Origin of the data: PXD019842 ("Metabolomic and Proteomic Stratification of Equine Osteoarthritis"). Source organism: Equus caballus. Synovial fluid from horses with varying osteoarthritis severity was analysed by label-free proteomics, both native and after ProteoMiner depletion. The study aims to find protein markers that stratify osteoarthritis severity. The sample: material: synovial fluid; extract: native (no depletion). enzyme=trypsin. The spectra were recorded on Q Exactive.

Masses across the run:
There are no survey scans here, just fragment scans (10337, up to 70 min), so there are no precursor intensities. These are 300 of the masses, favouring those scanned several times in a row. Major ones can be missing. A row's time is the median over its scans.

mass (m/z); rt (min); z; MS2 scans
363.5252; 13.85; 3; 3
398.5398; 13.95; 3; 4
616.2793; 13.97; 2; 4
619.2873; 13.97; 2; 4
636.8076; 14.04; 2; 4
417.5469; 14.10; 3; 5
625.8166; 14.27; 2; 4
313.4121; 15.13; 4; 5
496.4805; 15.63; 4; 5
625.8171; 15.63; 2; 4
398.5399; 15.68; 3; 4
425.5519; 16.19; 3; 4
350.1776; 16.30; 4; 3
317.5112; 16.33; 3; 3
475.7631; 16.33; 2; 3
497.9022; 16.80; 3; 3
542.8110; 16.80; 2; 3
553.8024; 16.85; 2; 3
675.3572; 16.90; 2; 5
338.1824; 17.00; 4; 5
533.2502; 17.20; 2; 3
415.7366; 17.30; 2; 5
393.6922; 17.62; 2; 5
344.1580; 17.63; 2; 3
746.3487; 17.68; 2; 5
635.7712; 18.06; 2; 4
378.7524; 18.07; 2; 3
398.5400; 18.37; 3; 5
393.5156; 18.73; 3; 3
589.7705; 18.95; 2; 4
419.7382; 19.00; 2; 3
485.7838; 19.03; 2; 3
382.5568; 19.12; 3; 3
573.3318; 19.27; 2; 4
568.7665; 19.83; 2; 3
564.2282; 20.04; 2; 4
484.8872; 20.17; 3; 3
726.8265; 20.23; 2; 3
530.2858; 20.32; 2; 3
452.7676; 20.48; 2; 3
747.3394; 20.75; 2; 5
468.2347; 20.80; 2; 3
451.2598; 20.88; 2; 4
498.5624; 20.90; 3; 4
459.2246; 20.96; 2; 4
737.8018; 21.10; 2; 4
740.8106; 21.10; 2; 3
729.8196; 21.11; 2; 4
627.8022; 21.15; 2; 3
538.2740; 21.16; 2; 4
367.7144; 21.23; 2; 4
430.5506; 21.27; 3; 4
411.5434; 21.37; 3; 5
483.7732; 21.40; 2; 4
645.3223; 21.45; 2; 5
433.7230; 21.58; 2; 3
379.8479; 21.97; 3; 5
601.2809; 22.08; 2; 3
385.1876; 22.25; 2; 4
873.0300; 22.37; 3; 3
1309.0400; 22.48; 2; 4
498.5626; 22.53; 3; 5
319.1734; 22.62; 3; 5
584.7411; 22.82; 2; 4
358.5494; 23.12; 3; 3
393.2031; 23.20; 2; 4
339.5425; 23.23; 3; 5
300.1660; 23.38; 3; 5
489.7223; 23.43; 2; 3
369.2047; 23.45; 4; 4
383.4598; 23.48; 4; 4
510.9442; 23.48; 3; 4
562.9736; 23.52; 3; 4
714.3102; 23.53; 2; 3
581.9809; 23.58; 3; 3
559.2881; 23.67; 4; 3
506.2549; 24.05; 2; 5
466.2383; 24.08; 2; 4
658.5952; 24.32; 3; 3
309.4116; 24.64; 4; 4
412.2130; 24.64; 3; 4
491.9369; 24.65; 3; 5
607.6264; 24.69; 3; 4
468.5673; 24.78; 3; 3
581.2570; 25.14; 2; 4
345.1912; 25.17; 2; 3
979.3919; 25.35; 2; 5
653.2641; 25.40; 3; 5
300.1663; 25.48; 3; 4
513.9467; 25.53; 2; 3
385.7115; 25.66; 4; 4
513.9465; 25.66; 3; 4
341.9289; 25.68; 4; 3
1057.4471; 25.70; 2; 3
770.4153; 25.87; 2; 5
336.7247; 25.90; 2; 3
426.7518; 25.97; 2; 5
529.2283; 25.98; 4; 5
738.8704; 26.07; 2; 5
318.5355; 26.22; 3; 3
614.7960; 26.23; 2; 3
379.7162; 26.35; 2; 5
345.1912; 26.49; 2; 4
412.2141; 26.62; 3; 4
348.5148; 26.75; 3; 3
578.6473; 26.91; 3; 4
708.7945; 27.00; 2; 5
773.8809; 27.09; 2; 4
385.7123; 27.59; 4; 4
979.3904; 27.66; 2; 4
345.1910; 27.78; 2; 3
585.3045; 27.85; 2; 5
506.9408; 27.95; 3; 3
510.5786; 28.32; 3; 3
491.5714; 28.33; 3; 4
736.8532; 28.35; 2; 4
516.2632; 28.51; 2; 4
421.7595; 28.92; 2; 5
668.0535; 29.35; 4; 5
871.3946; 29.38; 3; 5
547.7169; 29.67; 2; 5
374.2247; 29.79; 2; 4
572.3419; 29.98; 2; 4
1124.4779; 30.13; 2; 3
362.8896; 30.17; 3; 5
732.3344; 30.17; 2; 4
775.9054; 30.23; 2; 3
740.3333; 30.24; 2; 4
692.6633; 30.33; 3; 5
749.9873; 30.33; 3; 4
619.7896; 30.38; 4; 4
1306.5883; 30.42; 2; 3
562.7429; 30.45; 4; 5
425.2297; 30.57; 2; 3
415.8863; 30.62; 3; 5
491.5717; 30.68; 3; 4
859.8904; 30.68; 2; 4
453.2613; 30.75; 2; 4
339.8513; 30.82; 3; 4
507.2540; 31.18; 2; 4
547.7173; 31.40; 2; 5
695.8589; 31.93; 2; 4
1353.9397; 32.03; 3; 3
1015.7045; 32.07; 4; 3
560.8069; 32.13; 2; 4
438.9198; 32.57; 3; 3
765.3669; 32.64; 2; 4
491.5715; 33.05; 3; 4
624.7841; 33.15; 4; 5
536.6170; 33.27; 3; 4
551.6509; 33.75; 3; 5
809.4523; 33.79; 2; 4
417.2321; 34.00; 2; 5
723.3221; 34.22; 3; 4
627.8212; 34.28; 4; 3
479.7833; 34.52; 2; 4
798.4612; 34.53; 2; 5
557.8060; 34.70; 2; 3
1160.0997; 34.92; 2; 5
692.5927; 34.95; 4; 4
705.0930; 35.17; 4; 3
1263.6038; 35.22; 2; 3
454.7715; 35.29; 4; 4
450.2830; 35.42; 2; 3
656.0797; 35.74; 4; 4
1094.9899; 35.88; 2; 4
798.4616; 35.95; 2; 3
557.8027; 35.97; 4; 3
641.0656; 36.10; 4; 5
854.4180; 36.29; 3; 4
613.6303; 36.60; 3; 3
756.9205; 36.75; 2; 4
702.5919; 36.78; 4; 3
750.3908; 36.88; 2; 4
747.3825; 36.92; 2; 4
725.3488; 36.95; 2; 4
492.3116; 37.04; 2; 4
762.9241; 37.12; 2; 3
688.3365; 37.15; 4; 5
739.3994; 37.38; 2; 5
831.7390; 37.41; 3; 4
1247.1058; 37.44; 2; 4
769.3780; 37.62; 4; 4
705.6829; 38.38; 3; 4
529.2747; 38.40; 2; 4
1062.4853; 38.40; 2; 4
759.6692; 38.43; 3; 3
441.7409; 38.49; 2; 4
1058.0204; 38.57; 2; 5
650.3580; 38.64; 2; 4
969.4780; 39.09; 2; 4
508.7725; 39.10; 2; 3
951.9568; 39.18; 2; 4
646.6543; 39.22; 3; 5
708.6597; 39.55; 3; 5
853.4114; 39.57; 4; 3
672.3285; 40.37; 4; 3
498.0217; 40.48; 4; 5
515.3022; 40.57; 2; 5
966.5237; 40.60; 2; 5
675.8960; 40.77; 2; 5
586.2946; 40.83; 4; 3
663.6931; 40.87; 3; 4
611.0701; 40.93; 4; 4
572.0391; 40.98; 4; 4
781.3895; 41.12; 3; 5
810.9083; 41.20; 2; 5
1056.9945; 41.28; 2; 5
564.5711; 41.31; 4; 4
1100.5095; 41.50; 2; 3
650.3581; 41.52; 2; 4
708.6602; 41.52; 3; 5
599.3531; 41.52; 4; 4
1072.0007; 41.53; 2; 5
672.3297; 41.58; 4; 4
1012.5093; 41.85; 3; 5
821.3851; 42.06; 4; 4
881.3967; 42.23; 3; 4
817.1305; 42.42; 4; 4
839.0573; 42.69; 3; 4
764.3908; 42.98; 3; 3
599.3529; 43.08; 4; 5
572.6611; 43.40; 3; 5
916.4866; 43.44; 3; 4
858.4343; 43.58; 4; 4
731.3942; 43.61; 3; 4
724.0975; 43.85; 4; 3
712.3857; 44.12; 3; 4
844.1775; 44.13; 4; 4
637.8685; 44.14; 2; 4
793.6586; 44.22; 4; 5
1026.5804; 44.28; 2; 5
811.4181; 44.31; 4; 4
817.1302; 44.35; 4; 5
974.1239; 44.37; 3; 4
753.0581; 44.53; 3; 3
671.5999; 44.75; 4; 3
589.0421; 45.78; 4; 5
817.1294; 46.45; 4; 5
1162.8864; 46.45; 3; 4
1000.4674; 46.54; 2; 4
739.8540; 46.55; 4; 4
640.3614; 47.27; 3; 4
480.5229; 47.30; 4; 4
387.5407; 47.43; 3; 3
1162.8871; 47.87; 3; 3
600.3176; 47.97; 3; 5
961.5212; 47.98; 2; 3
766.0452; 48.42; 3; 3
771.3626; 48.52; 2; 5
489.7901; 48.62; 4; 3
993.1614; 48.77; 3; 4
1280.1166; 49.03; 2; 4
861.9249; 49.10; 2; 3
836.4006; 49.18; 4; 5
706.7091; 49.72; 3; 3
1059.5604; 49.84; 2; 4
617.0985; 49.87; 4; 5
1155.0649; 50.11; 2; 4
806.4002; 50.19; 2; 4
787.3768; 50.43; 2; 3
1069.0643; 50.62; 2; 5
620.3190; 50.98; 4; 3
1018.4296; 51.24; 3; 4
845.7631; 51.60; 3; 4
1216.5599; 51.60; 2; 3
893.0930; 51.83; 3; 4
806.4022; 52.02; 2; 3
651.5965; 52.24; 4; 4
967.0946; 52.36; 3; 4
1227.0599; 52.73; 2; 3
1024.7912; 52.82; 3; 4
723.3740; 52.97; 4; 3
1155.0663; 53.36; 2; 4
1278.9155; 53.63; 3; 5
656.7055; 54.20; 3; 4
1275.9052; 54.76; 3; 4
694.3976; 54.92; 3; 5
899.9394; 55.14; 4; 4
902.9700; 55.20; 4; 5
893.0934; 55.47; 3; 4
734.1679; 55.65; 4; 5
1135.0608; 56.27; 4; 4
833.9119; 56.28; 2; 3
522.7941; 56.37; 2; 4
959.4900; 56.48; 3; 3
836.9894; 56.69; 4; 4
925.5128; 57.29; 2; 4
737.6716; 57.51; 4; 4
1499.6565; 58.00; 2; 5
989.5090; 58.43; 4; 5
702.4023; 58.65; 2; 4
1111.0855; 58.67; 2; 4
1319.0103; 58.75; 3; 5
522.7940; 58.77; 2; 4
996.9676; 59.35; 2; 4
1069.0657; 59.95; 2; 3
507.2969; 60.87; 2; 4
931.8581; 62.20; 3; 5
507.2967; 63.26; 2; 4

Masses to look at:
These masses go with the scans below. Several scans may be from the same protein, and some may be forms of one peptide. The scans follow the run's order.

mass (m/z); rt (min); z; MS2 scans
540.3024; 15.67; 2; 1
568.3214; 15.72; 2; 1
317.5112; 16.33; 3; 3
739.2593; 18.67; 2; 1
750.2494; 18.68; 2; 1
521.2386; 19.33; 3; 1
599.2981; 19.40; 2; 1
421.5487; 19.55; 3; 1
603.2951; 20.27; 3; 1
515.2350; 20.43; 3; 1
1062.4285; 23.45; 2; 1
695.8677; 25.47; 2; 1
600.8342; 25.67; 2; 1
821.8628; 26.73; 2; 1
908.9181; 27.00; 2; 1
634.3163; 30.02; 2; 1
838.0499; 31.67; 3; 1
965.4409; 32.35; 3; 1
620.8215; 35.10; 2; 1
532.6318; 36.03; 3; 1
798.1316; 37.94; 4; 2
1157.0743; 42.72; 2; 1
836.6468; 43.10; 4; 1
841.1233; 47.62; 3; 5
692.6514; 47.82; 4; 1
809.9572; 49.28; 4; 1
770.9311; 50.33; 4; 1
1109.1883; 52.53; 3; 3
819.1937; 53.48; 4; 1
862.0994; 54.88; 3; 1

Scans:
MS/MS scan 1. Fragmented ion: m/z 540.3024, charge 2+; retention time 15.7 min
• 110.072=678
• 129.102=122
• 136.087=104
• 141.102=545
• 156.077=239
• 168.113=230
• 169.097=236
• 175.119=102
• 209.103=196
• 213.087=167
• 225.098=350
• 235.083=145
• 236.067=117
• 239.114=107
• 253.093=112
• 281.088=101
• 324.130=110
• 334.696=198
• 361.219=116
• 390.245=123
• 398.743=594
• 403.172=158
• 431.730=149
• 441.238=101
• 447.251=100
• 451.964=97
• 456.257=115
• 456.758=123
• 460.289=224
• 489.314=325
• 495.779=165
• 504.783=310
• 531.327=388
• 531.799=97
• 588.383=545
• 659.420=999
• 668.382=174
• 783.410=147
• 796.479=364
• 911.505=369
Annotated peaks:
390.245  y3
489.314  y4
588.383  y5
659.420  y6
796.479  y7
398.743  y7²⁺
911.505  y8
456.257  y8²⁺
504.783  y9²⁺
169.097  b2
129.102  y1-H2O
447.251  y8-H2O²⁺
495.779  y9-H2O²⁺
403.172  b4-H2O
141.102  a2
209.103  int(HA)
213.087  int(PN[Deamidated])
225.098  int(N[Deamidated]H-CO)
253.093  int(N[Deamidated]H)
324.130  int(N[Deamidated]HA)
110.072  imm(H)
456.758  y8²⁺+i
Best match: APN[Deamidated]HAVVSRK [99%]
Protein: Serotransferrin (TF, P27425)

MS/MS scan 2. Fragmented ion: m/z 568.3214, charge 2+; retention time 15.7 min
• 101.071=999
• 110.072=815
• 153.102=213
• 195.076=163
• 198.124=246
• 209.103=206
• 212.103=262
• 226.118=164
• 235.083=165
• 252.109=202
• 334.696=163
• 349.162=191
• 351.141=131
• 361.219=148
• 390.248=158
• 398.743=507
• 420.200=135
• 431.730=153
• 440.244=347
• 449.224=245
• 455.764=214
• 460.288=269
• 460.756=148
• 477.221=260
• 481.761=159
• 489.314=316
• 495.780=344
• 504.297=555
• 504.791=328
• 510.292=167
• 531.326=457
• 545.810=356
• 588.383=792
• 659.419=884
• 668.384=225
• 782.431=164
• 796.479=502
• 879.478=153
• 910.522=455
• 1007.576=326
Against scan 1, the neutral mass is about 56.04 Da heavier. Recurring here: that scan's y3, y4, y5, y6, y7 and y7²⁺.
Annotated peaks:
390.248  y3
489.314  y4
588.383  y5
659.419  y6
796.479  y7
398.743  y7²⁺
910.522  y8
455.764  y8²⁺
1007.576  y9
226.118  b2
477.221  b4
495.780  y9-NH3²⁺
101.071  a1
198.124  a2
449.224  a4
209.103  int(HA)
212.103  int(PN)
252.109  int(NH)
349.162  int(PNH)
420.200  int(PNHA)
110.072  imm(H)
Best match: [Carbamidomethyl]-APNHAVVSRK [75%]
Protein: Serotransferrin (TF, P27425), if the peptide is right

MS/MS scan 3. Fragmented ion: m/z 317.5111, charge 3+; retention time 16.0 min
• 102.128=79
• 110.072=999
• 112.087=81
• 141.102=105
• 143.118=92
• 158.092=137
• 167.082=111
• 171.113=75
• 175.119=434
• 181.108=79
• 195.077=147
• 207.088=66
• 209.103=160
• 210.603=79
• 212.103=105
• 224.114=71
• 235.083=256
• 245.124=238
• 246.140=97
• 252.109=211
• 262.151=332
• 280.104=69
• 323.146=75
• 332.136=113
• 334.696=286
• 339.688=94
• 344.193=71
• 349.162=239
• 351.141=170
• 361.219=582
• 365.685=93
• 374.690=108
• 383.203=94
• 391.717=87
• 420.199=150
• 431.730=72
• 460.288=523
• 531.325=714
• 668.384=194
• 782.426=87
Annotated peaks:
175.119  y1
262.151  y2
361.219  y3
460.288  y4
531.325  y5
668.384  y6
334.696  y6²⁺
782.426  y7
391.717  y7²⁺
420.199  b4
210.603  b4²⁺
158.092  y1-NH3
245.124  y2-NH3
344.193  y3-NH3
383.203  y7-NH3²⁺
431.730  y8-NH3²⁺
141.102  a2
143.118  int(AV-CO)
171.113  int(AV)
181.108  int(HA-CO)
209.103  int(HA)
212.103  int(PN)
224.114  int(NH-CO)
252.109  int(NH)
323.146  int(NHA)
349.162  int(PNH)
110.072  imm(H)
112.087  imm(R-NH3)
Best match: APNHAVVSR [99%]
Protein: Serotransferrin (TF, P27425)

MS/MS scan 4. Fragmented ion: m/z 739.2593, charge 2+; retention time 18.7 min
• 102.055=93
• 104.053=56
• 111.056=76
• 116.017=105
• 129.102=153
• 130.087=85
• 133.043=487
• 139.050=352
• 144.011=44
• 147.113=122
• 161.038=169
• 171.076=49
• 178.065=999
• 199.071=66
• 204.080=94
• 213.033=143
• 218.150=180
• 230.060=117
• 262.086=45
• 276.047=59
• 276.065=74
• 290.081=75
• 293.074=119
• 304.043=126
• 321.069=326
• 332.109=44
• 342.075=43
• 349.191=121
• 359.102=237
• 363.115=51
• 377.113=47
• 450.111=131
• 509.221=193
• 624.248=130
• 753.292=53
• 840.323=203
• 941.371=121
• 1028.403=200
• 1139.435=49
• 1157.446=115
Annotated peaks:
147.113  y1
218.150  y2
349.191  y3
509.221  y4
624.248  y5
753.292  y6
840.323  y7
941.371  y8
1028.403  y9
1157.446  y10
321.069  b2
450.111  b3
129.102  y1-H2O
130.087  y1-NH3
1139.435  y10-H2O
133.043  a1
293.074  a2
262.086  int(C[Carbamidomethyl]E-CO)
276.065  int(DC[Carbamidomethyl])
290.081  int(C[Carbamidomethyl]E)
332.109  int(SED)
359.102  int(C[Carbamidomethyl]ES-H2O)
363.115  int(C[Carbamidomethyl]MA)
377.113  int(C[Carbamidomethyl]ES)
102.055  imm(E)
104.053  imm(M)
Best match: C[Carbamidomethyl]C[Carbamidomethyl]ESTSEDC[Carbamidomethyl]MAK [99%]
Protein: Vitamin D-binding protein (GC, F6T0P6)

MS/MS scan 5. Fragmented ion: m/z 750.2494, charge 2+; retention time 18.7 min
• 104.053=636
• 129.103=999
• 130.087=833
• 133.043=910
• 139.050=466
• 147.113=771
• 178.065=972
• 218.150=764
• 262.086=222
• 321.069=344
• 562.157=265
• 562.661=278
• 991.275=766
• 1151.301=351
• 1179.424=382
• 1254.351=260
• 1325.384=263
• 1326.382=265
Annotated peaks:
147.113  y1
218.150  y2
1179.424  y10
321.069  b2
991.275  b8
1151.301  b9
129.103  y1-H2O
130.087  y1-NH3
133.043  a1
104.053  imm(M)
Best match: C[Carbamidomethyl]C[Carbamidomethyl]ESTSEDC[Carbamidomethyl]MAK plus a sodium ion in place of a proton (+21.982 Da), site not determined [40%]
Protein: Vitamin D-binding protein (GC, F6T0P6), if the peptide is right

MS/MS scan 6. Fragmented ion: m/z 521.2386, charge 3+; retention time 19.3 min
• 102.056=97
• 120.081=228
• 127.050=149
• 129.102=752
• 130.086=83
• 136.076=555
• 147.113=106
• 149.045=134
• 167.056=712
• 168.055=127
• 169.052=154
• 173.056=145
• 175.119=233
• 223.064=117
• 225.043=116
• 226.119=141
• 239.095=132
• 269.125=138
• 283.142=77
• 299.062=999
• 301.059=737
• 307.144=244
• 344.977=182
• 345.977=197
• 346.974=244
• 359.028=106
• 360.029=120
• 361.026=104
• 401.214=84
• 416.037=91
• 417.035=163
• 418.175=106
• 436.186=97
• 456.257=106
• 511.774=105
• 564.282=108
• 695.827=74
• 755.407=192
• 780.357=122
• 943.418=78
Annotated peaks:
147.113  y1
307.144  y2
436.186  y3
564.282  y4
780.357  y6
943.418  y7
173.056  b2
129.102  y1-H2O
130.086  y1-NH3
418.175  y3-H2O
102.056  imm(E)
120.081  imm(F)
136.076  imm(Y)
Best match: GN[Deamidated]GNKFYSEKEC[Carbamidomethyl]K [95%]
Protein: Protein AMBP (AMBP, A0A5F5PEG5)

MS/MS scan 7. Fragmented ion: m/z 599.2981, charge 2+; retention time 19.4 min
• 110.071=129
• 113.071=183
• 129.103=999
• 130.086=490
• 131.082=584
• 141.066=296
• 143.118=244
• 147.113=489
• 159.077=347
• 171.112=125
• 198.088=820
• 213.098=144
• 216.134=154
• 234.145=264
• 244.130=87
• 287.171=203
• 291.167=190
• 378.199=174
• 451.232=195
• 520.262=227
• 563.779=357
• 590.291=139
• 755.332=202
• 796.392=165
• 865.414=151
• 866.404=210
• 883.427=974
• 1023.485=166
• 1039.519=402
Annotated peaks:
147.113  y1
234.145  y2
291.167  y3
378.199  y4
796.392  y7
883.427  y8
1039.519  y10
520.262  y10²⁺
563.779  y11²⁺
159.077  b2
129.103  y1-H2O
130.086  y1-NH3
216.134  y2-H2O
865.414  y8-H2O
866.404  y8-NH3
141.066  b2-H2O
198.088  b3-H2O
131.082  a2
590.291  parent-H2O²⁺
244.130  int(SGV)
Best match: ASGVSDRFSGSK [75%]

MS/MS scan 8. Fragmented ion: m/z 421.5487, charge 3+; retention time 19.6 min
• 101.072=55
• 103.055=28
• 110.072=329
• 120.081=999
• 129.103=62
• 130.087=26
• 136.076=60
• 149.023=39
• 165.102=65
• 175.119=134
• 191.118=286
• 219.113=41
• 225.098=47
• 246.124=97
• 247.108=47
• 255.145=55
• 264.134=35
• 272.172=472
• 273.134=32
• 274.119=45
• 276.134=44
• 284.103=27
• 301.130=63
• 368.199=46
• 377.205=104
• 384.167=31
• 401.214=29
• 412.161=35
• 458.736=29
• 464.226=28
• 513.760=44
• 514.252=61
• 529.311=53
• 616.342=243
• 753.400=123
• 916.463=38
Annotated peaks:
175.119  y1
272.172  y2
401.214  y3
529.311  y4
616.342  y5
753.400  y6
377.205  y6²⁺
916.463  y7
458.736  y7²⁺
219.113  b2
255.145  y2-NH3
368.199  y6-H2O²⁺
513.760  y8-H2O²⁺
514.252  y8-NH3²⁺
191.118  a2
225.098  int(HS)
273.134  int(YH-CO)
276.134  int(FQ)
301.130  int(YH)
101.072  imm(Q)
110.072  imm(H)
120.081  imm(F)
136.076  imm(Y)
Best match: AFQYHSKEPR [99%]
Protein: Plasminogen (PLG, A0A9L0SQ87)

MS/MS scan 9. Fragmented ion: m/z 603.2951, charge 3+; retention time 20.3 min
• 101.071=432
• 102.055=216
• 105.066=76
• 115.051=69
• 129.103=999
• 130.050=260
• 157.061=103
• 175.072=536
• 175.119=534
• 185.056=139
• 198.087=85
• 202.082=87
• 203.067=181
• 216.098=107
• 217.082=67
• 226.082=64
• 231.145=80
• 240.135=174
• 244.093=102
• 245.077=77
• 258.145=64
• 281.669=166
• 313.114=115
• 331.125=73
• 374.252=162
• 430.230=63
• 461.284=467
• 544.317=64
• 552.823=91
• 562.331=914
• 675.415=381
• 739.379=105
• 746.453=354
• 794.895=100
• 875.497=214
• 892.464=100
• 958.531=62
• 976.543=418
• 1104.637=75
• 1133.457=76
Annotated peaks:
175.119  y1
374.252  y3
461.284  y4
231.145  y4²⁺
562.331  y5
281.669  y5²⁺
675.415  y6
746.453  y7
875.497  y8
976.543  y9
1104.637  y10
552.823  y10²⁺
739.379  y13²⁺
203.067  b2
331.125  b3
1133.457  b10
544.317  y5-H2O
958.531  y9-H2O
794.895  y14-NH3²⁺
185.056  b2-H2O
313.114  b3-H2O
175.072  a2
198.087  int(SQ-H2O)
216.098  int(SQ)
217.082  int(DE-CO)
240.135  int(EK-H2O)
244.093  int(QD)
245.077  int(DE)
258.145  int(EK)
430.230  int(KTEA)
101.071  imm(Q)
102.055  imm(E)
Best match: DSQDEEKTEALTSAKR [99%]
Protein: Gelsolin (GSN, Q28372)

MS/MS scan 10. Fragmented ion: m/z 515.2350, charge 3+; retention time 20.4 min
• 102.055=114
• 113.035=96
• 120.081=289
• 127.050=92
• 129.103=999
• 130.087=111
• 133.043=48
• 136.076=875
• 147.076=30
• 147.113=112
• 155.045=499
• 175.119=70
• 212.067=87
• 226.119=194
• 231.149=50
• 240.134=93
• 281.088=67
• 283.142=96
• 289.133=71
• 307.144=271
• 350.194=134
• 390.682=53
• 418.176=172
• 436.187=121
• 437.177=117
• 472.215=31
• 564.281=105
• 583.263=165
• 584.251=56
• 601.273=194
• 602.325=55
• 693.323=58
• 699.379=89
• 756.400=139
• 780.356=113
Relative to scan 6, the neutral mass is about 18.01 Da lighter. Recurring here: scan 6's y1, y2, y3, y4 and y6. Moved by the same mass: that scan's b2 to 155.045.
Annotated peaks:
147.113  y1
307.144  y2
436.187  y3
564.281  y4
693.323  y5
780.356  y6
390.682  y6²⁺
472.215  y7²⁺
155.045  b2
212.067  b3
601.273  b6
129.103  y1-H2O
130.087  y1-NH3
289.133  y2-H2O
418.176  y3-H2O
437.177  b5-NH3
583.263  b6-H2O
584.251  b6-NH3
127.050  a2
102.055  imm(E)
120.081  imm(F)
133.043  imm(C(cam))
136.076  imm(Y)
Best match: GN[Ammonia-loss]GNKFYSEKEC[Carbamidomethyl]K [65%]; else GNGN[Ammonia-loss]KFYSEKEC[Carbamidomethyl]K [5%]
Too few site-determining ions to place the modification firmly.
Protein: Protein AMBP (AMBP, A0A5F5PEG5), if the peptide is right

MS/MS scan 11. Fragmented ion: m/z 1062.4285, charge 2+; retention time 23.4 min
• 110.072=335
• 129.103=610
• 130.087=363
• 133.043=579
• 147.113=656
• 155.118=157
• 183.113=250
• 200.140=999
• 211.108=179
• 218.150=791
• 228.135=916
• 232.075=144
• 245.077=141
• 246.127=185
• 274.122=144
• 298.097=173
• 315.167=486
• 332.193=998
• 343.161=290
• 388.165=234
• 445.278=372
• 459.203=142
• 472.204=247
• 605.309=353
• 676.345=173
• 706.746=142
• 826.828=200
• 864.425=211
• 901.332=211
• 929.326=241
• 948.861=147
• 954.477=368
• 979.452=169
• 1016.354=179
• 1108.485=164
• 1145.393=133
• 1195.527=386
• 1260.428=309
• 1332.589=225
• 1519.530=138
Annotated peaks:
147.113  y1
218.150  y2
332.193  y3
445.278  y4
605.309  y5
676.345  y6
864.425  y8
979.452  y9
1108.485  y10
1195.527  y11
1332.589  y12
826.828  y14²⁺
948.861  y16²⁺
228.135  b2
343.161  b3
472.204  b4
929.326  b7
1016.354  b8
1145.393  b9
1260.428  b10
129.103  y1-H2O
130.087  y1-NH3
211.108  b2-NH3
200.140  a2
315.167  a3
901.332  a7
232.075  int(AC[Carbamidomethyl])
245.077  int(DE)
246.127  int(C[Carbamidomethyl]L-CO)
274.122  int(C[Carbamidomethyl]L)
298.097  int(C[Carbamidomethyl]H)
388.165  int(C[Carbamidomethyl]LN)
459.203  int(AC[Carbamidomethyl]LN)
110.072  imm(H)
133.043  imm(C(cam))
Best match: NLDEC[Carbamidomethyl]C[Carbamidomethyl]HSEDSTAC[Carbamidomethyl]LNAK [99%]
Protein: Vitamin D-binding protein (GC, F6T0P6)

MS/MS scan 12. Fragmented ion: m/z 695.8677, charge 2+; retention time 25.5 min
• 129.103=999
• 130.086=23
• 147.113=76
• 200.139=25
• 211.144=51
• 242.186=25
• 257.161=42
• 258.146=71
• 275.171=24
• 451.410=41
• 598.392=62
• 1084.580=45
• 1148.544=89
Annotated peaks:
147.113  y1
129.103  y1-H2O
130.086  y1-NH3
Best match: KGERGFPGYPGPK as its M+1 isotope [60%]; else KELKNWEVGC[Carbamidomethyl]K [5%]
More than one sequence is compatible with the scan.
Protein: Collagen alpha-3(VI) chain (COL6A3, A0A5F5PTP6), if the peptide is right

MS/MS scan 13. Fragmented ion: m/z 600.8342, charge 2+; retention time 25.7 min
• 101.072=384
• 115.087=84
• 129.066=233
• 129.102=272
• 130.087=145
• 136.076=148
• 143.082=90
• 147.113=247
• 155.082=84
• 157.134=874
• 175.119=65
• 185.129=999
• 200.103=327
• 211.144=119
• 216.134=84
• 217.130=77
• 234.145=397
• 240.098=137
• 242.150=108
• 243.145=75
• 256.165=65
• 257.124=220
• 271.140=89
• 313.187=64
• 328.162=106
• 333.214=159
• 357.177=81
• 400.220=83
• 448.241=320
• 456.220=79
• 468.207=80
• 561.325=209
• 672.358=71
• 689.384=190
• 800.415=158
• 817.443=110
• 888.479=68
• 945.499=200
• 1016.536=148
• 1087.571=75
Annotated peaks:
147.113  y1
234.145  y2
333.214  y3
448.241  y4
561.325  y5
689.384  y6
817.443  y7
888.479  y8
945.499  y9
1016.536  y10
1087.571  y11
185.129  b2
256.165  b3
313.187  b4
129.102  y1-H2O
130.087  y1-NH3
216.134  y2-H2O
672.358  y6-NH3
800.415  y7-NH3
400.220  y7-H2O²⁺
157.134  a2
115.087  int(AA-CO)
129.066  int(AG)
143.082  int(AA)
200.103  int(AQ)
242.150  int(QI)
257.124  int(QQ)
271.140  int(AAGA)
328.162  int(AQQ)
357.177  int(QID)
101.072  imm(Q)
Best match: LAAGAQQIDVSK [99%]
Protein: Plasminogen (PLG, A0A9L0SQ87)

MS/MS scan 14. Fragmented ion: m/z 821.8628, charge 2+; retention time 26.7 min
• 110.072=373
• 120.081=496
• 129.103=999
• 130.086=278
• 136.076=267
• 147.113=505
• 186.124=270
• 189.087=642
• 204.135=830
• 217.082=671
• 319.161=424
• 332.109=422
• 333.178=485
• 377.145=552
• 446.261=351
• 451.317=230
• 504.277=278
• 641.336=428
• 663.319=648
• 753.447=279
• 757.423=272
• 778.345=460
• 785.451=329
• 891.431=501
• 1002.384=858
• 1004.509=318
Annotated peaks:
147.113  y1
204.135  y2
319.161  y3
504.277  y5
641.336  y6
778.345  y7
891.431  y8
1004.509  y9
217.082  b2
332.109  b3
1002.384  b8
129.103  y1-H2O
130.086  y1-NH3
186.124  y2-H2O
189.087  a2
110.072  imm(H)
120.081  imm(F)
Best match: SEDC[Carbamidomethyl]FILDHGKDGK and a sodium ion in place of a proton (+21.982 Da), position not fixed by the fragments [90%]
Protein: Gelsolin (GSN, Q28372)

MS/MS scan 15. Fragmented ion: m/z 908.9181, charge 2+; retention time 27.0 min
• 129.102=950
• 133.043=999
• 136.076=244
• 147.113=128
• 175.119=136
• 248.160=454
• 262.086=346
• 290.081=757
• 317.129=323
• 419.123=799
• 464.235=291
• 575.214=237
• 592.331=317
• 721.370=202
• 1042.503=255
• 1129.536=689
Annotated peaks:
147.113  y1
248.160  y2
464.235  y4
592.331  y5
721.370  y6
1042.503  y9
1129.536  y10
317.129  b3
575.214  b5
129.102  a2
262.086  int(C[Carbamidomethyl]E-CO)
290.081  int(C[Carbamidomethyl]E)
419.123  int(C[Carbamidomethyl]EE)
133.043  imm(C(cam))
136.076  imm(Y)
Best match: GVC[Carbamidomethyl]EEISGTYEKTDTK [99%]
Protein: Protein AMBP (AMBP, A0A5F5PEG5)

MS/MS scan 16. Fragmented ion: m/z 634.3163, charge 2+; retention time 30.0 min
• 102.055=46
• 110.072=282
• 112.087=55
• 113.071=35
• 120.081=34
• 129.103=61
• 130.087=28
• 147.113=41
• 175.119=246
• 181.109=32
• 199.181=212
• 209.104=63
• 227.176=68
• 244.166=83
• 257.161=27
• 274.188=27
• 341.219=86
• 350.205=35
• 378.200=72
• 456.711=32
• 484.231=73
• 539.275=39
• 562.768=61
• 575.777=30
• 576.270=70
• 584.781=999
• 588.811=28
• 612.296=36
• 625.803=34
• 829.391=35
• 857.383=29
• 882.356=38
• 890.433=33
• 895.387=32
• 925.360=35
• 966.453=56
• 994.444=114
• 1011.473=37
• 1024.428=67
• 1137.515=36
Annotated peaks:
274.188  y2
890.433  y7
227.176  b2
378.200  b3
857.383  b7
994.444  b8
575.777  b9²⁺
257.161  y2-NH3
1024.428  y8-NH3
1137.515  y9-NH3
199.181  a2
350.205  a3
829.391  a7
966.453  a8
625.803  parent-NH3²⁺
110.072  imm(H)
112.087  imm(R-NH3)
120.081  imm(F)
Best match: LLEAC[Carbamidomethyl]TFHRV, carrying a sodium ion in place of a proton (+21.982 Da) at an undetermined site [90%]
Protein: Serotransferrin (TF, P27425)

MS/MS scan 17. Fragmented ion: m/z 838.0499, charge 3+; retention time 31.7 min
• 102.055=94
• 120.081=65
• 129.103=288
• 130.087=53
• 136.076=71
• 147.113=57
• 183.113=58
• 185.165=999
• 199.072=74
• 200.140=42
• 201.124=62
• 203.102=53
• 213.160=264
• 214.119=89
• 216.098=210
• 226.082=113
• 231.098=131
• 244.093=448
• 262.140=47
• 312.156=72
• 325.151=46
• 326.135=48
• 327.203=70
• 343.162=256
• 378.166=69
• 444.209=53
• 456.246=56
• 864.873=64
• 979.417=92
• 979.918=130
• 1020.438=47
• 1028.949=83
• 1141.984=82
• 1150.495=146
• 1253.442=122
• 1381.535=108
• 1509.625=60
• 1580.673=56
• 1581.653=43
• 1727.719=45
Annotated peaks:
147.113  y1
262.140  y2
1727.719  y15
1028.949  y18²⁺
1150.495  y21²⁺
213.160  b2
456.246  b5
129.103  y1-H2O
130.087  y1-NH3
1020.438  y18-NH3²⁺
1141.984  y21-NH3²⁺
185.165  a2
244.093  int(ADG)
444.209  int(DTLN)
102.055  imm(E)
120.081  imm(F)
Best match: VIADGDTLNFEDDTIQSP[Oxidation]DTSDK [30%]
Protein: LRR binding FLII interacting protein 1 (LRRFIP1, F6YGR4), if the peptide is right

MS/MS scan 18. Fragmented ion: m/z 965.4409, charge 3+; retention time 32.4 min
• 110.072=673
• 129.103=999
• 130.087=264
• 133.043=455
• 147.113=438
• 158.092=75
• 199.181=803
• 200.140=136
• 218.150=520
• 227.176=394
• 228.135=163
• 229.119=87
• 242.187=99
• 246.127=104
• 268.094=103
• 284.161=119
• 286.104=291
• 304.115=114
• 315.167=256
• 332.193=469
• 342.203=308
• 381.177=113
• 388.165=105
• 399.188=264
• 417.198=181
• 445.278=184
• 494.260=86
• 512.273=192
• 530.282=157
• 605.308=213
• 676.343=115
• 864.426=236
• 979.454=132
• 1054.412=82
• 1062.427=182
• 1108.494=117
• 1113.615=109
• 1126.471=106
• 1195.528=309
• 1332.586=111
Against scan 11, this peptide measures about 770.46 Da heavier. The peaks in common include that scan's y4, y5, y6, y8, y9, y10, y11 and y12. Moved by the same mass: scan 11's b3 to 1113.615 (b10 here).
Annotated peaks:
147.113  y1
218.150  y2
332.193  y3
445.278  y4
605.308  y5
676.343  y6
864.426  y8
979.454  y9
1108.494  y10
1195.528  y11
1332.586  y12
1062.427  y18²⁺
1126.471  y19²⁺
227.176  b2
342.203  b3
530.282  b5
1113.615  b10
129.103  y1-H2O
130.087  y1-NH3
200.140  y2-H2O
315.167  y3-NH3
512.273  b5-H2O
199.181  a2
228.135  int(NL)
229.119  int(LD)
242.187  int(LK)
286.104  int(DST-H2O)
304.115  int(DST)
388.165  int(C[Carbamidomethyl]LN)
417.198  int(LDST)
110.072  imm(H)
133.043  imm(C(cam))
Best match: ILDSTLKNLDEC[Carbamidomethyl]C[Carbamidomethyl]HSEDSTAC[Carbamidomethyl]LNAK [99%]
Protein: Vitamin D-binding protein (GC, F6T0P6)

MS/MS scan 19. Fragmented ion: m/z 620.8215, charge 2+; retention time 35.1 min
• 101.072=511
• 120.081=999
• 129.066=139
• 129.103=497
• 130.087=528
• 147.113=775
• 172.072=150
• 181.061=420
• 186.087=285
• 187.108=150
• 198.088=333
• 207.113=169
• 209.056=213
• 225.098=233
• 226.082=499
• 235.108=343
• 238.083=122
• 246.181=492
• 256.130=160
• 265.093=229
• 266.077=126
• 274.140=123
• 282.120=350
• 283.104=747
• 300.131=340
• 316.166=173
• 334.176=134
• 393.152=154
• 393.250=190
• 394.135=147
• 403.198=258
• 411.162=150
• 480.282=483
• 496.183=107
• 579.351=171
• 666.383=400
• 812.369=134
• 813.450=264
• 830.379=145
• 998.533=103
Annotated peaks:
147.113  y1
246.181  y2
393.250  y3
480.282  y4
579.351  y5
666.383  y6
813.450  y7
998.533  y9
300.131  b3
129.103  y1-H2O
130.087  y1-NH3
225.098  b2-H2O
226.082  b2-NH3
282.120  b3-H2O
283.104  b3-NH3
411.162  b4-NH3
830.379  b8-H2O
101.072  a1
172.072  int(NG)
186.087  int(GQ)
187.108  int(SV)
207.113  int(FS-CO)
235.108  int(FS)
256.130  int(SVS-H2O)
274.140  int(SVS)
316.166  int(FSV-H2O)
334.176  int(FSV)
120.081  imm(F)
Best match: QNGQFSVSFVK [99%]
Protein: Alpha-2-HS-glycoprotein (AHSG, A0A5F5Q0V8)

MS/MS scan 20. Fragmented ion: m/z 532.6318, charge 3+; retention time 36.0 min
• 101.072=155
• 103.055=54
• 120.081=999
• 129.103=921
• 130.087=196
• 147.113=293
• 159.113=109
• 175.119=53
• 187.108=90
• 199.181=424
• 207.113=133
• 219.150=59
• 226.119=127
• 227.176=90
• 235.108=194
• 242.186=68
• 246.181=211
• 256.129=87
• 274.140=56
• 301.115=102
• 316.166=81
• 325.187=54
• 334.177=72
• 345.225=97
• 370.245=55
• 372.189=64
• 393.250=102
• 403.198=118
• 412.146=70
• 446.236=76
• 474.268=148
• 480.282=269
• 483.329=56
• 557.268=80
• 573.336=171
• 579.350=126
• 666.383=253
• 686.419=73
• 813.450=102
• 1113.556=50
Against scan 19, this peptide measures about 355.25 Da heavier. Recurring here: that scan's y1, y2, y3, y4, y5, y6 and y7.
Annotated peaks:
147.113  y1
246.181  y2
393.250  y3
480.282  y4
579.350  y5
666.383  y6
813.450  y7
1113.556  y10
227.176  b2
483.329  b4
129.103  y1-H2O
130.087  y1-NH3
199.181  a2
159.113  int(SV-CO)
187.108  int(SV)
207.113  int(FS-CO)
235.108  int(FS)
242.186  int(LK)
256.129  int(SVS-H2O)
274.140  int(SVS)
301.115  int(QN[Deamidated]G)
316.166  int(FSV-H2O)
334.177  int(FSV)
370.245  int(LKQ)
372.189  int(KQN[Deamidated])
101.072  imm(Q)
120.081  imm(F)
Best match: LLKQN[Deamidated]GQFSVSFVK [90%]; else LLKQNGQ[Deamidated]FSVSFVK [5%]
Too few site-determining ions to place the modification firmly.
Protein: Alpha-2-HS-glycoprotein (AHSG, A0A5F5Q0V8)

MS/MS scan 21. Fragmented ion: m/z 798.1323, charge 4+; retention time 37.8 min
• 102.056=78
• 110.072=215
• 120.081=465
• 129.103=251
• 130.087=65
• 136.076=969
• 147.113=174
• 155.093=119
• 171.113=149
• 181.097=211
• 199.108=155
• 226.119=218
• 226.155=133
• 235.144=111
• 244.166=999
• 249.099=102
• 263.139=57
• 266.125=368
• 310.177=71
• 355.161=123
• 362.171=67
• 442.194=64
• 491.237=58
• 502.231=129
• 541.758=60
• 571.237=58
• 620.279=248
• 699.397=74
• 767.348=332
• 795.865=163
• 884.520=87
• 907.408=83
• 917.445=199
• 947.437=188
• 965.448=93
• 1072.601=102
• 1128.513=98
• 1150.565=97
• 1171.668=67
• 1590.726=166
Annotated peaks:
147.113  y1
244.166  y2
1150.565  y9
917.445  y15²⁺
266.125  b2
491.237  b4
620.279  b5
767.348  b6
965.448  b8
1128.513  b9
129.103  y1-H2O
130.087  y1-NH3
226.155  y2-H2O
235.144  y4-H2O²⁺
249.099  b2-NH3
947.437  b8-H2O
171.113  int(PT-CO)
181.097  int(PT-H2O)
199.108  int(PT)
226.119  int(QP)
263.139  int(YV)
355.161  int(PQE)
362.171  int(PTY)
442.194  int(EPTN)
502.231  int(PQEF)
571.237  int(PTNEE)
102.056  imm(E)
110.072  imm(H)
120.081  imm(F)
136.076  imm(Y)
Best match: HQPQEFPTYVEPTNEEIC[Carbamidomethyl]EAFRKDPK [90%]
Protein: Vitamin D-binding protein (GC, F6T0P6)

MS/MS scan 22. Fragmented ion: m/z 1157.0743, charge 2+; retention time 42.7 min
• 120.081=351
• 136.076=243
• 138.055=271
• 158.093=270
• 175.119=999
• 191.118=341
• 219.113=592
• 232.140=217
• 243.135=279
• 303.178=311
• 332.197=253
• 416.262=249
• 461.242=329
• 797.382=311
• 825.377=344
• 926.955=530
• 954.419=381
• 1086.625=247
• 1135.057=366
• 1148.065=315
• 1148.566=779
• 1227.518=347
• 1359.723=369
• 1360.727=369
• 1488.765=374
Annotated peaks:
175.119  y1
232.140  y2
303.178  y3
416.262  y4
1086.625  y12
1359.723  y15
1488.765  y16
926.955  y19²⁺
219.113  b2
332.197  b3
461.242  b4
825.377  b7
954.419  b8
1227.518  b11
158.093  y1-NH3
191.118  a2
797.382  a7
1148.065  parent-H2O²⁺
1148.566  parent-NH3²⁺
243.135  int(LE)
120.081  imm(F)
1360.727  y15+i
Best match: AFLEVNEEGSEAAASTAVVIAGR + a sodium ion in place of a proton (+21.982 Da) (site open) [40%]
Protein: Antithrombin-III (SERPINC1, A0A9L0S3J2), if the peptide is right

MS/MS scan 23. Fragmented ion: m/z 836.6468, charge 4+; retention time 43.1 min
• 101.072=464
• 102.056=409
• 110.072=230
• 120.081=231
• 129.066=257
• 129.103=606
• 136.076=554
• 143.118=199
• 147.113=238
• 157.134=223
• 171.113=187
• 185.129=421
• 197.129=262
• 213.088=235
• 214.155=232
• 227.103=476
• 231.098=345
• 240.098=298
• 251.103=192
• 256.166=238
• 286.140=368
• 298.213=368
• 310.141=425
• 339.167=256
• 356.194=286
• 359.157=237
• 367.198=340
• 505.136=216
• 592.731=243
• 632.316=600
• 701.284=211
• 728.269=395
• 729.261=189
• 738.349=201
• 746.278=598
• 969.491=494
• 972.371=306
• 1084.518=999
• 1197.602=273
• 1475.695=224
Annotated peaks:
147.113  y1
367.198  y3
632.316  y5
969.491  y8
1084.518  y9
1197.602  y10
1475.695  y12
738.349  y12²⁺
356.194  b3
746.278  b6
972.371  b8
129.103  y1-H2O
339.167  b3-NH3
728.269  b6-H2O
101.072  a1
214.155  a2
143.118  int(AV-CO)
157.134  int(AL-CO)
171.113  int(AV)
185.129  int(AL)
213.088  int(DP)
227.103  int(PE)
231.098  int(ET)
256.166  int(AAL)
286.140  int(AVD)
298.213  int(ALL)
359.157  int(TEQ)
505.136  int(NC[Carbamidomethyl]DD)
102.056  imm(E)
110.072  imm(H)
136.076  imm(Y)
Best match: QLNC[Carbamidomethyl]DDPETEQAALLAVDYIN[Deamidated]SHIHQGYK [90%]
Protein: Alpha-2-HS-glycoprotein (AHSG, A0A5F5Q0V8)

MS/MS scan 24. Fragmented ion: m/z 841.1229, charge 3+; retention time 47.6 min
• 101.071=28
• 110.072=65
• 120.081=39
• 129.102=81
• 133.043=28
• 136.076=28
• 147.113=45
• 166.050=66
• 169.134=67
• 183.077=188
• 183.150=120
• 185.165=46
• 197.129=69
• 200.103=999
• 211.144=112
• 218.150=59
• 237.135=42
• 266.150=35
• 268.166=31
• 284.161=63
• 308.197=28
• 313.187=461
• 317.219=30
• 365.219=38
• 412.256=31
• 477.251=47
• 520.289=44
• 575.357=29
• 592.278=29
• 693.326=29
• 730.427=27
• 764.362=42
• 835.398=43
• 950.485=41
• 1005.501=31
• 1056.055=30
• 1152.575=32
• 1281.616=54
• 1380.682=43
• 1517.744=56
Annotated peaks:
147.113  y1
218.150  y2
317.219  y3
477.251  y4
592.278  y5
693.326  y6
764.362  y7
835.398  y8
1005.501  y10
1152.575  y11
1281.616  y12
1380.682  y13
1517.744  y14
950.485  y18²⁺
200.103  b2
313.187  b3
412.256  b4
129.102  y1-H2O
183.077  b2-NH3
169.134  int(VP-CO)
183.150  int(PL-CO)
197.129  int(VP)
211.144  int(PL)
237.135  int(VH)
266.150  int(PVS-H2O)
284.161  int(PVS)
308.197  int(PLP)
520.289  int(PVSVH)
101.071  imm(Q)
110.072  imm(H)
120.081  imm(F)
133.043  imm(C(cam))
Best match: AQLVPLPVSVHVEFAVAATDC[Carbamidomethyl]VAK [99%]
Protein: Alpha-2-HS-glycoprotein (AHSG, A0A5F5Q0V8)

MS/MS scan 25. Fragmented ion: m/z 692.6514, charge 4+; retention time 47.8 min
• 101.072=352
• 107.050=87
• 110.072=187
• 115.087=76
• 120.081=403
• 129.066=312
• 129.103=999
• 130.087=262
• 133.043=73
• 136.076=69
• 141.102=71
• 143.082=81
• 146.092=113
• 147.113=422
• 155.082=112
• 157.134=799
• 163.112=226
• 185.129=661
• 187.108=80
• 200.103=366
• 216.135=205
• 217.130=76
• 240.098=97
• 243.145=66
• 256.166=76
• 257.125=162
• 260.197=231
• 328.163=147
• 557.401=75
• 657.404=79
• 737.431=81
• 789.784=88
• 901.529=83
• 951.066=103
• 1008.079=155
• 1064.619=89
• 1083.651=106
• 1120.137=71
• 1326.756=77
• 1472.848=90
Compared with scan 13, the neutral mass is about 1566.92 Da heavier. Shared peaks include that scan's b2, b3 and y1.
Annotated peaks:
147.113  y1
260.197  y2
557.401  y5
1083.651  y10
1472.848  y13
1008.079  y18²⁺
1064.619  y19²⁺
185.129  b2
256.166  b3
129.103  y1-H2O
130.087  y1-NH3
1120.137  y20-NH3²⁺
157.134  a2
115.087  int(AA-CO)
129.066  int(AG)
143.082  int(AA)
187.108  int(VS)
200.103  int(AQ)
216.135  int(SK)
257.125  int(QQ)
328.163  int(AQQ)
101.072  imm(Q)
120.081  imm(F)
Best match: LAAGAQQIDVSKLFLEPSRADIALLK [90%]
Protein: Plasminogen (PLG, A0A9L0SQ87)

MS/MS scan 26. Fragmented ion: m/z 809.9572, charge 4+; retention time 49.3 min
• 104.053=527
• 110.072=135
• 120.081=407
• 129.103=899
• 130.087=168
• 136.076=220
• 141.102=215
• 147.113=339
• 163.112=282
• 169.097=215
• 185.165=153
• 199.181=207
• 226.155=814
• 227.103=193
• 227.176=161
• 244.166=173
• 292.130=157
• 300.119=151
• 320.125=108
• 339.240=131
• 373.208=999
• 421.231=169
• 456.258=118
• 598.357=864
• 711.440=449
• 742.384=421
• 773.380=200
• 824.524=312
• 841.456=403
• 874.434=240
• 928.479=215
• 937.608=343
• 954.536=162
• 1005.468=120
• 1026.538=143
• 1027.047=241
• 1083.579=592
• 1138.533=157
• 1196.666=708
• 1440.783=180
Annotated peaks:
147.113  y1
373.208  y3
598.357  y5
711.440  y6
824.524  y7
937.608  y8
456.258  b4
742.384  b7
841.456  b8
421.231  b8²⁺
954.536  b9
1083.579  b10
1196.666  b11
1440.783  b13
928.479  b17²⁺
129.103  y1-H2O
130.087  y1-NH3
120.081  b2-NH3²⁺
1026.538  b19-H2O²⁺
199.181  int(LI-CO)
226.155  int(PK)
227.103  int(PE)
227.176  int(LI)
339.240  int(LPK)
104.053  imm(M)
1027.047  b19-H2O²⁺+i
Best match: RVAEGTQVIELPFKGDDITMVLILPKPEK [99%]
Protein: Antithrombin-III (SERPINC1, A0A9L0S3J2)

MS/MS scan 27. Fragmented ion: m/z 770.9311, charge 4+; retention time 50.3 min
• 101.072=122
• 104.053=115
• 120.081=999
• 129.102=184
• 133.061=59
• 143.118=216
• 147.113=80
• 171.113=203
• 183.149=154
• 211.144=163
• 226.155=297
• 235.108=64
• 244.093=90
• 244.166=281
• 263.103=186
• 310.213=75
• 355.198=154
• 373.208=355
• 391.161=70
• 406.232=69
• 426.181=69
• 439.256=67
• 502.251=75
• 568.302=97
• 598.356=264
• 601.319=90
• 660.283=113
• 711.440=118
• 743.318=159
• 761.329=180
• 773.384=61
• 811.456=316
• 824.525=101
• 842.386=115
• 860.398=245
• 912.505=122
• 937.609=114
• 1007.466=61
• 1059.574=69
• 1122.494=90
Relative to scan 26, the neutral mass is about 156.10 Da lighter. Shared peaks include scan 26's y1, y3, y5, y6, y7 and y8.
Annotated peaks:
147.113  y1
373.208  y3
598.356  y5
711.440  y6
824.525  y7
937.609  y8
171.113  b2
129.102  y1-H2O
355.198  y3-H2O
143.118  a2
183.149  int(LP-CO)
211.144  int(LP)
226.155  int(PK)
101.072  imm(Q)
104.053  imm(M)
120.081  imm(F)
Best match: VAEGTQVIELPFKGDDITMVLILPKPEK [90%]
Protein: Antithrombin-III (SERPINC1, A0A9L0S3J2)

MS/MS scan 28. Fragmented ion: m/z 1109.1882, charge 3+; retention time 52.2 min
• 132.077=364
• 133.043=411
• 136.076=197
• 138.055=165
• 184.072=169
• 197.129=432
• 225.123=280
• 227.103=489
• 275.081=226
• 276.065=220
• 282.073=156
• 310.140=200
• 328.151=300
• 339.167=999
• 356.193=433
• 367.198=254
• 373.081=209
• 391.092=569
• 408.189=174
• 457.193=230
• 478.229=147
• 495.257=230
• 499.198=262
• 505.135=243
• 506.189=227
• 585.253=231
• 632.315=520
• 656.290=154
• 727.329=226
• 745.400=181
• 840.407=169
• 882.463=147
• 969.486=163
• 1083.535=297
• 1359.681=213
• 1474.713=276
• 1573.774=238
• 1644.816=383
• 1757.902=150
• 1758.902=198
Against scan 23, the neutral mass is about 18.02 Da lighter. Recurring here: scan 23's y3, y5 and y8.
Annotated peaks:
367.198  y3
495.257  y4
632.315  y5
745.400  y6
882.463  y7
969.486  y8
1083.535  y9
1359.681  y11
1474.713  y12
1573.774  y13
1644.816  y14
1757.902  y15
225.123  b2
339.167  b3
499.198  b4
478.229  y4-NH3
197.129  a2
227.103  int(PE)
275.081  int(NC[Carbamidomethyl])
276.065  int(C[Carbamidomethyl]D)
310.140  int(PET-H2O)
328.151  int(PET)
391.092  int(C[Carbamidomethyl]DD)
457.193  int(PETE)
505.135  int(NC[Carbamidomethyl]DD)
585.253  int(PETEQ)
656.290  int(PETEQA)
133.043  imm(C(cam))
136.076  imm(Y)
1758.902  y15+i
Best match: [Gln->pyro-Glu]-QLNC[Carbamidomethyl]DDPETEQAALLAVDYINSHIHQGYK [99%]
Protein: Alpha-2-HS-glycoprotein (AHSG, A0A5F5Q0V8)

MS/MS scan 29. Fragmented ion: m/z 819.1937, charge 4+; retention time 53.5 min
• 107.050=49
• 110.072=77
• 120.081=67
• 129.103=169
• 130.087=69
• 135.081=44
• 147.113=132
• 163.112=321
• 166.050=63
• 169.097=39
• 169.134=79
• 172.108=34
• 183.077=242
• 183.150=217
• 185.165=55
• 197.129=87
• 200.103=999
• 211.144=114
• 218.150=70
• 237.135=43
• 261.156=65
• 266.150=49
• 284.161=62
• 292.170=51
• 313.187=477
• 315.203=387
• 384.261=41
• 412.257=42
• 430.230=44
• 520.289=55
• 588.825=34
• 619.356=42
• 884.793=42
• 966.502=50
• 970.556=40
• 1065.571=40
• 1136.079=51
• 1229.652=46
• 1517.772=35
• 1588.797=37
Compared with scan 24, the neutral mass is about 752.40 Da heavier. Shared peaks include that scan's b2, b3, b4, y1 and y2. Moved by the same mass: that scan's y4 to 1229.652 (y11 here).
Annotated peaks:
147.113  y1
218.150  y2
315.203  y3
430.230  y4
970.556  y9
1229.652  y11
884.793  y25³⁺
200.103  b2
313.187  b3
412.257  b4
129.103  y1-H2O
130.087  y1-NH3
183.077  b2-NH3
172.108  a2
384.261  a4
169.097  int(PA)
169.134  int(VP-CO)
183.150  int(PL-CO)
197.129  int(VP)
211.144  int(PL)
237.135  int(VH)
266.150  int(PVS-H2O)
284.161  int(PVS)
520.289  int(PVSVH)
619.356  int(PVSVHV)
110.072  imm(H)
120.081  imm(F)
Best match: AQLVPLPVSVHVEFAVAATDC[Carbamidomethyl]VAKEVIDPAK [90%]
Protein: Alpha-2-HS-glycoprotein (AHSG, A0A5F5Q0V8)

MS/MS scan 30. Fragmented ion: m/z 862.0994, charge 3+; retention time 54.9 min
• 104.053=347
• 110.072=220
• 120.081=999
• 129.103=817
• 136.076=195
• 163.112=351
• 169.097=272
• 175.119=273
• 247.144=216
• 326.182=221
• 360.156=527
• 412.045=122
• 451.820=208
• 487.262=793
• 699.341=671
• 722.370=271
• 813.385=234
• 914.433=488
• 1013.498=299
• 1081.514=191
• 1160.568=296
Annotated peaks:
175.119  y1
487.262  y5
699.341  y7
813.385  y8
914.433  y9
1013.498  y10
1160.568  y11
722.370  b6
1081.514  b9
326.182  y3-NH3
169.097  int(PA)
247.144  int(VF)
360.156  int(PFD)
104.053  imm(M)
120.081  imm(F)
Best match: FFKPAMPFDLMVFVTNPDGSPAR [90%]
Protein: Complement C3 (C3, A0A9L0RG95)

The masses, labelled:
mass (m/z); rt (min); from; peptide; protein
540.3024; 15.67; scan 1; APN[Deamidated]HAVVSRK; TF
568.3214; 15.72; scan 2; [Carbamidomethyl]-APNHAVVSRK (uncertain); TF, if the peptide is right
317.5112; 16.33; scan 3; APNHAVVSR; TF
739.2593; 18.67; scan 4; C[Carbamidomethyl]C[Carbamidomethyl]ESTSEDC[Carbamidomethyl]MAK; Vitamin D-binding protein (F6T0P6)
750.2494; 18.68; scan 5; C[Carbamidomethyl]C[Carbamidomethyl]ESTSEDC[Carbamidomethyl]MAK plus a sodium ion in place of a proton (+21.982 Da), site not determined (only a guess); Vitamin D-binding protein (F6T0P6), if the peptide is right
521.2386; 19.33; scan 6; GN[Deamidated]GNKFYSEKEC[Carbamidomethyl]K; AMBP
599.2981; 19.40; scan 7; ASGVSDRFSGSK (uncertain); -
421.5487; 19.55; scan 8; AFQYHSKEPR; PLG
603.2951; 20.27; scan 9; DSQDEEKTEALTSAKR; GSN
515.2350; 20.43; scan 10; GN[Ammonia-loss]GNKFYSEKEC[Carbamidomethyl]K (uncertain); AMBP, if the peptide is right
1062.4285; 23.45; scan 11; NLDEC[Carbamidomethyl]C[Carbamidomethyl]HSEDSTAC[Carbamidomethyl]LNAK; Vitamin D-binding protein (F6T0P6)
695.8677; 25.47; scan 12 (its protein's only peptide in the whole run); KGERGFPGYPGPK as its M+1 isotope (uncertain); COL6A3, if the peptide is right (rests on one peptide)
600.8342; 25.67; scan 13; LAAGAQQIDVSK; PLG
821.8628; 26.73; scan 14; SEDC[Carbamidomethyl]FILDHGKDGK plus a sodium ion in place of a proton (+21.982 Da), site not determined; GSN
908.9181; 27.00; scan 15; GVC[Carbamidomethyl]EEISGTYEKTDTK; AMBP
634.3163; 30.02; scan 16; LLEAC[Carbamidomethyl]TFHRV, carrying a sodium ion in place of a proton (+21.982 Da) at an undetermined site; TF
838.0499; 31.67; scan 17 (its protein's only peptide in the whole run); VIADGDTLNFEDDTIQSP[Oxidation]DTSDK (only a guess); LRRFIP1, if the peptide is right (rests on one peptide)
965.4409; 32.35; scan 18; ILDSTLKNLDEC[Carbamidomethyl]C[Carbamidomethyl]HSEDSTAC[Carbamidomethyl]LNAK; Vitamin D-binding protein (F6T0P6)
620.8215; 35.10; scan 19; QNGQFSVSFVK; AHSG
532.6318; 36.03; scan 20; LLKQN[Deamidated]GQFSVSFVK (site uncertain); AHSG
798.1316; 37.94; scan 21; HQPQEFPTYVEPTNEEIC[Carbamidomethyl]EAFRKDPK; Vitamin D-binding protein (F6T0P6)
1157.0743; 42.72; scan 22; AFLEVNEEGSEAAASTAVVIAGR plus a sodium ion in place of a proton (+21.982 Da), site not determined (only a guess); SERPINC1, if the peptide is right
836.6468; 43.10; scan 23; QLNC[Carbamidomethyl]DDPETEQAALLAVDYIN[Deamidated]SHIHQGYK; AHSG
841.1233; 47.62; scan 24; AQLVPLPVSVHVEFAVAATDC[Carbamidomethyl]VAK; AHSG
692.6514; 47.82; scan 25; LAAGAQQIDVSKLFLEPSRADIALLK; PLG
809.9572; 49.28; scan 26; RVAEGTQVIELPFKGDDITMVLILPKPEK; SERPINC1
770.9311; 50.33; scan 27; VAEGTQVIELPFKGDDITMVLILPKPEK; SERPINC1
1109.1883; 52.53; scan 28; [Gln->pyro-Glu]-QLNC[Carbamidomethyl]DDPETEQAALLAVDYINSHIHQGYK; AHSG
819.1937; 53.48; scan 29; AQLVPLPVSVHVEFAVAATDC[Carbamidomethyl]VAKEVIDPAK; AHSG
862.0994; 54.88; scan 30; FFKPAMPFDLMVFVTNPDGSPAR; Complement C3 (A0A9L0RG95)

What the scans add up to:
- Scans 1, 3 and 16: 3 peptides of Serotransferrin (TF, P27425). These scans cover residues 609-618 and 697-706 of its 706 residues. Scan 2 may belong here too.
- Scans 4, 11, 18 and 21: 4 peptides of Vitamin D-binding protein (GC, F6T0P6). These scans cover residues 142-167, 279-290 and 378-402 of its 488 residues. Scan 5 may belong here too.
- Scans 6 and 15: 2 peptides of Protein AMBP (AMBP, A0A5F5PEG5). These scans cover residues 89-104 and 322-334 of its 352 residues. Scan 10 may belong here too.
- Scans 8, 13 and 25: 3 peptides of Plasminogen (PLG, A0A9L0SQ87). These scans cover residues 130-139 and 713-738 of its 878 residues.
- Scans 9 and 14: 2 peptides of Gelsolin (GSN, Q28372). These scans cover residues 277-290 and 663-678 of its 731 residues.
- Scans 19, 20, 23, 24, 28 and 29: 5 peptides of Alpha-2-HS-glycoprotein (AHSG, A0A5F5Q0V8). These scans cover residues 29-57, 117-130 and 187-217 of its 363 residues.
- Scans 26 and 27: 2 peptides of Antithrombin-III (SERPINC1, A0A9L0S3J2). These scans cover residues 356-384 of its 524 residues. Scan 22 may belong here too.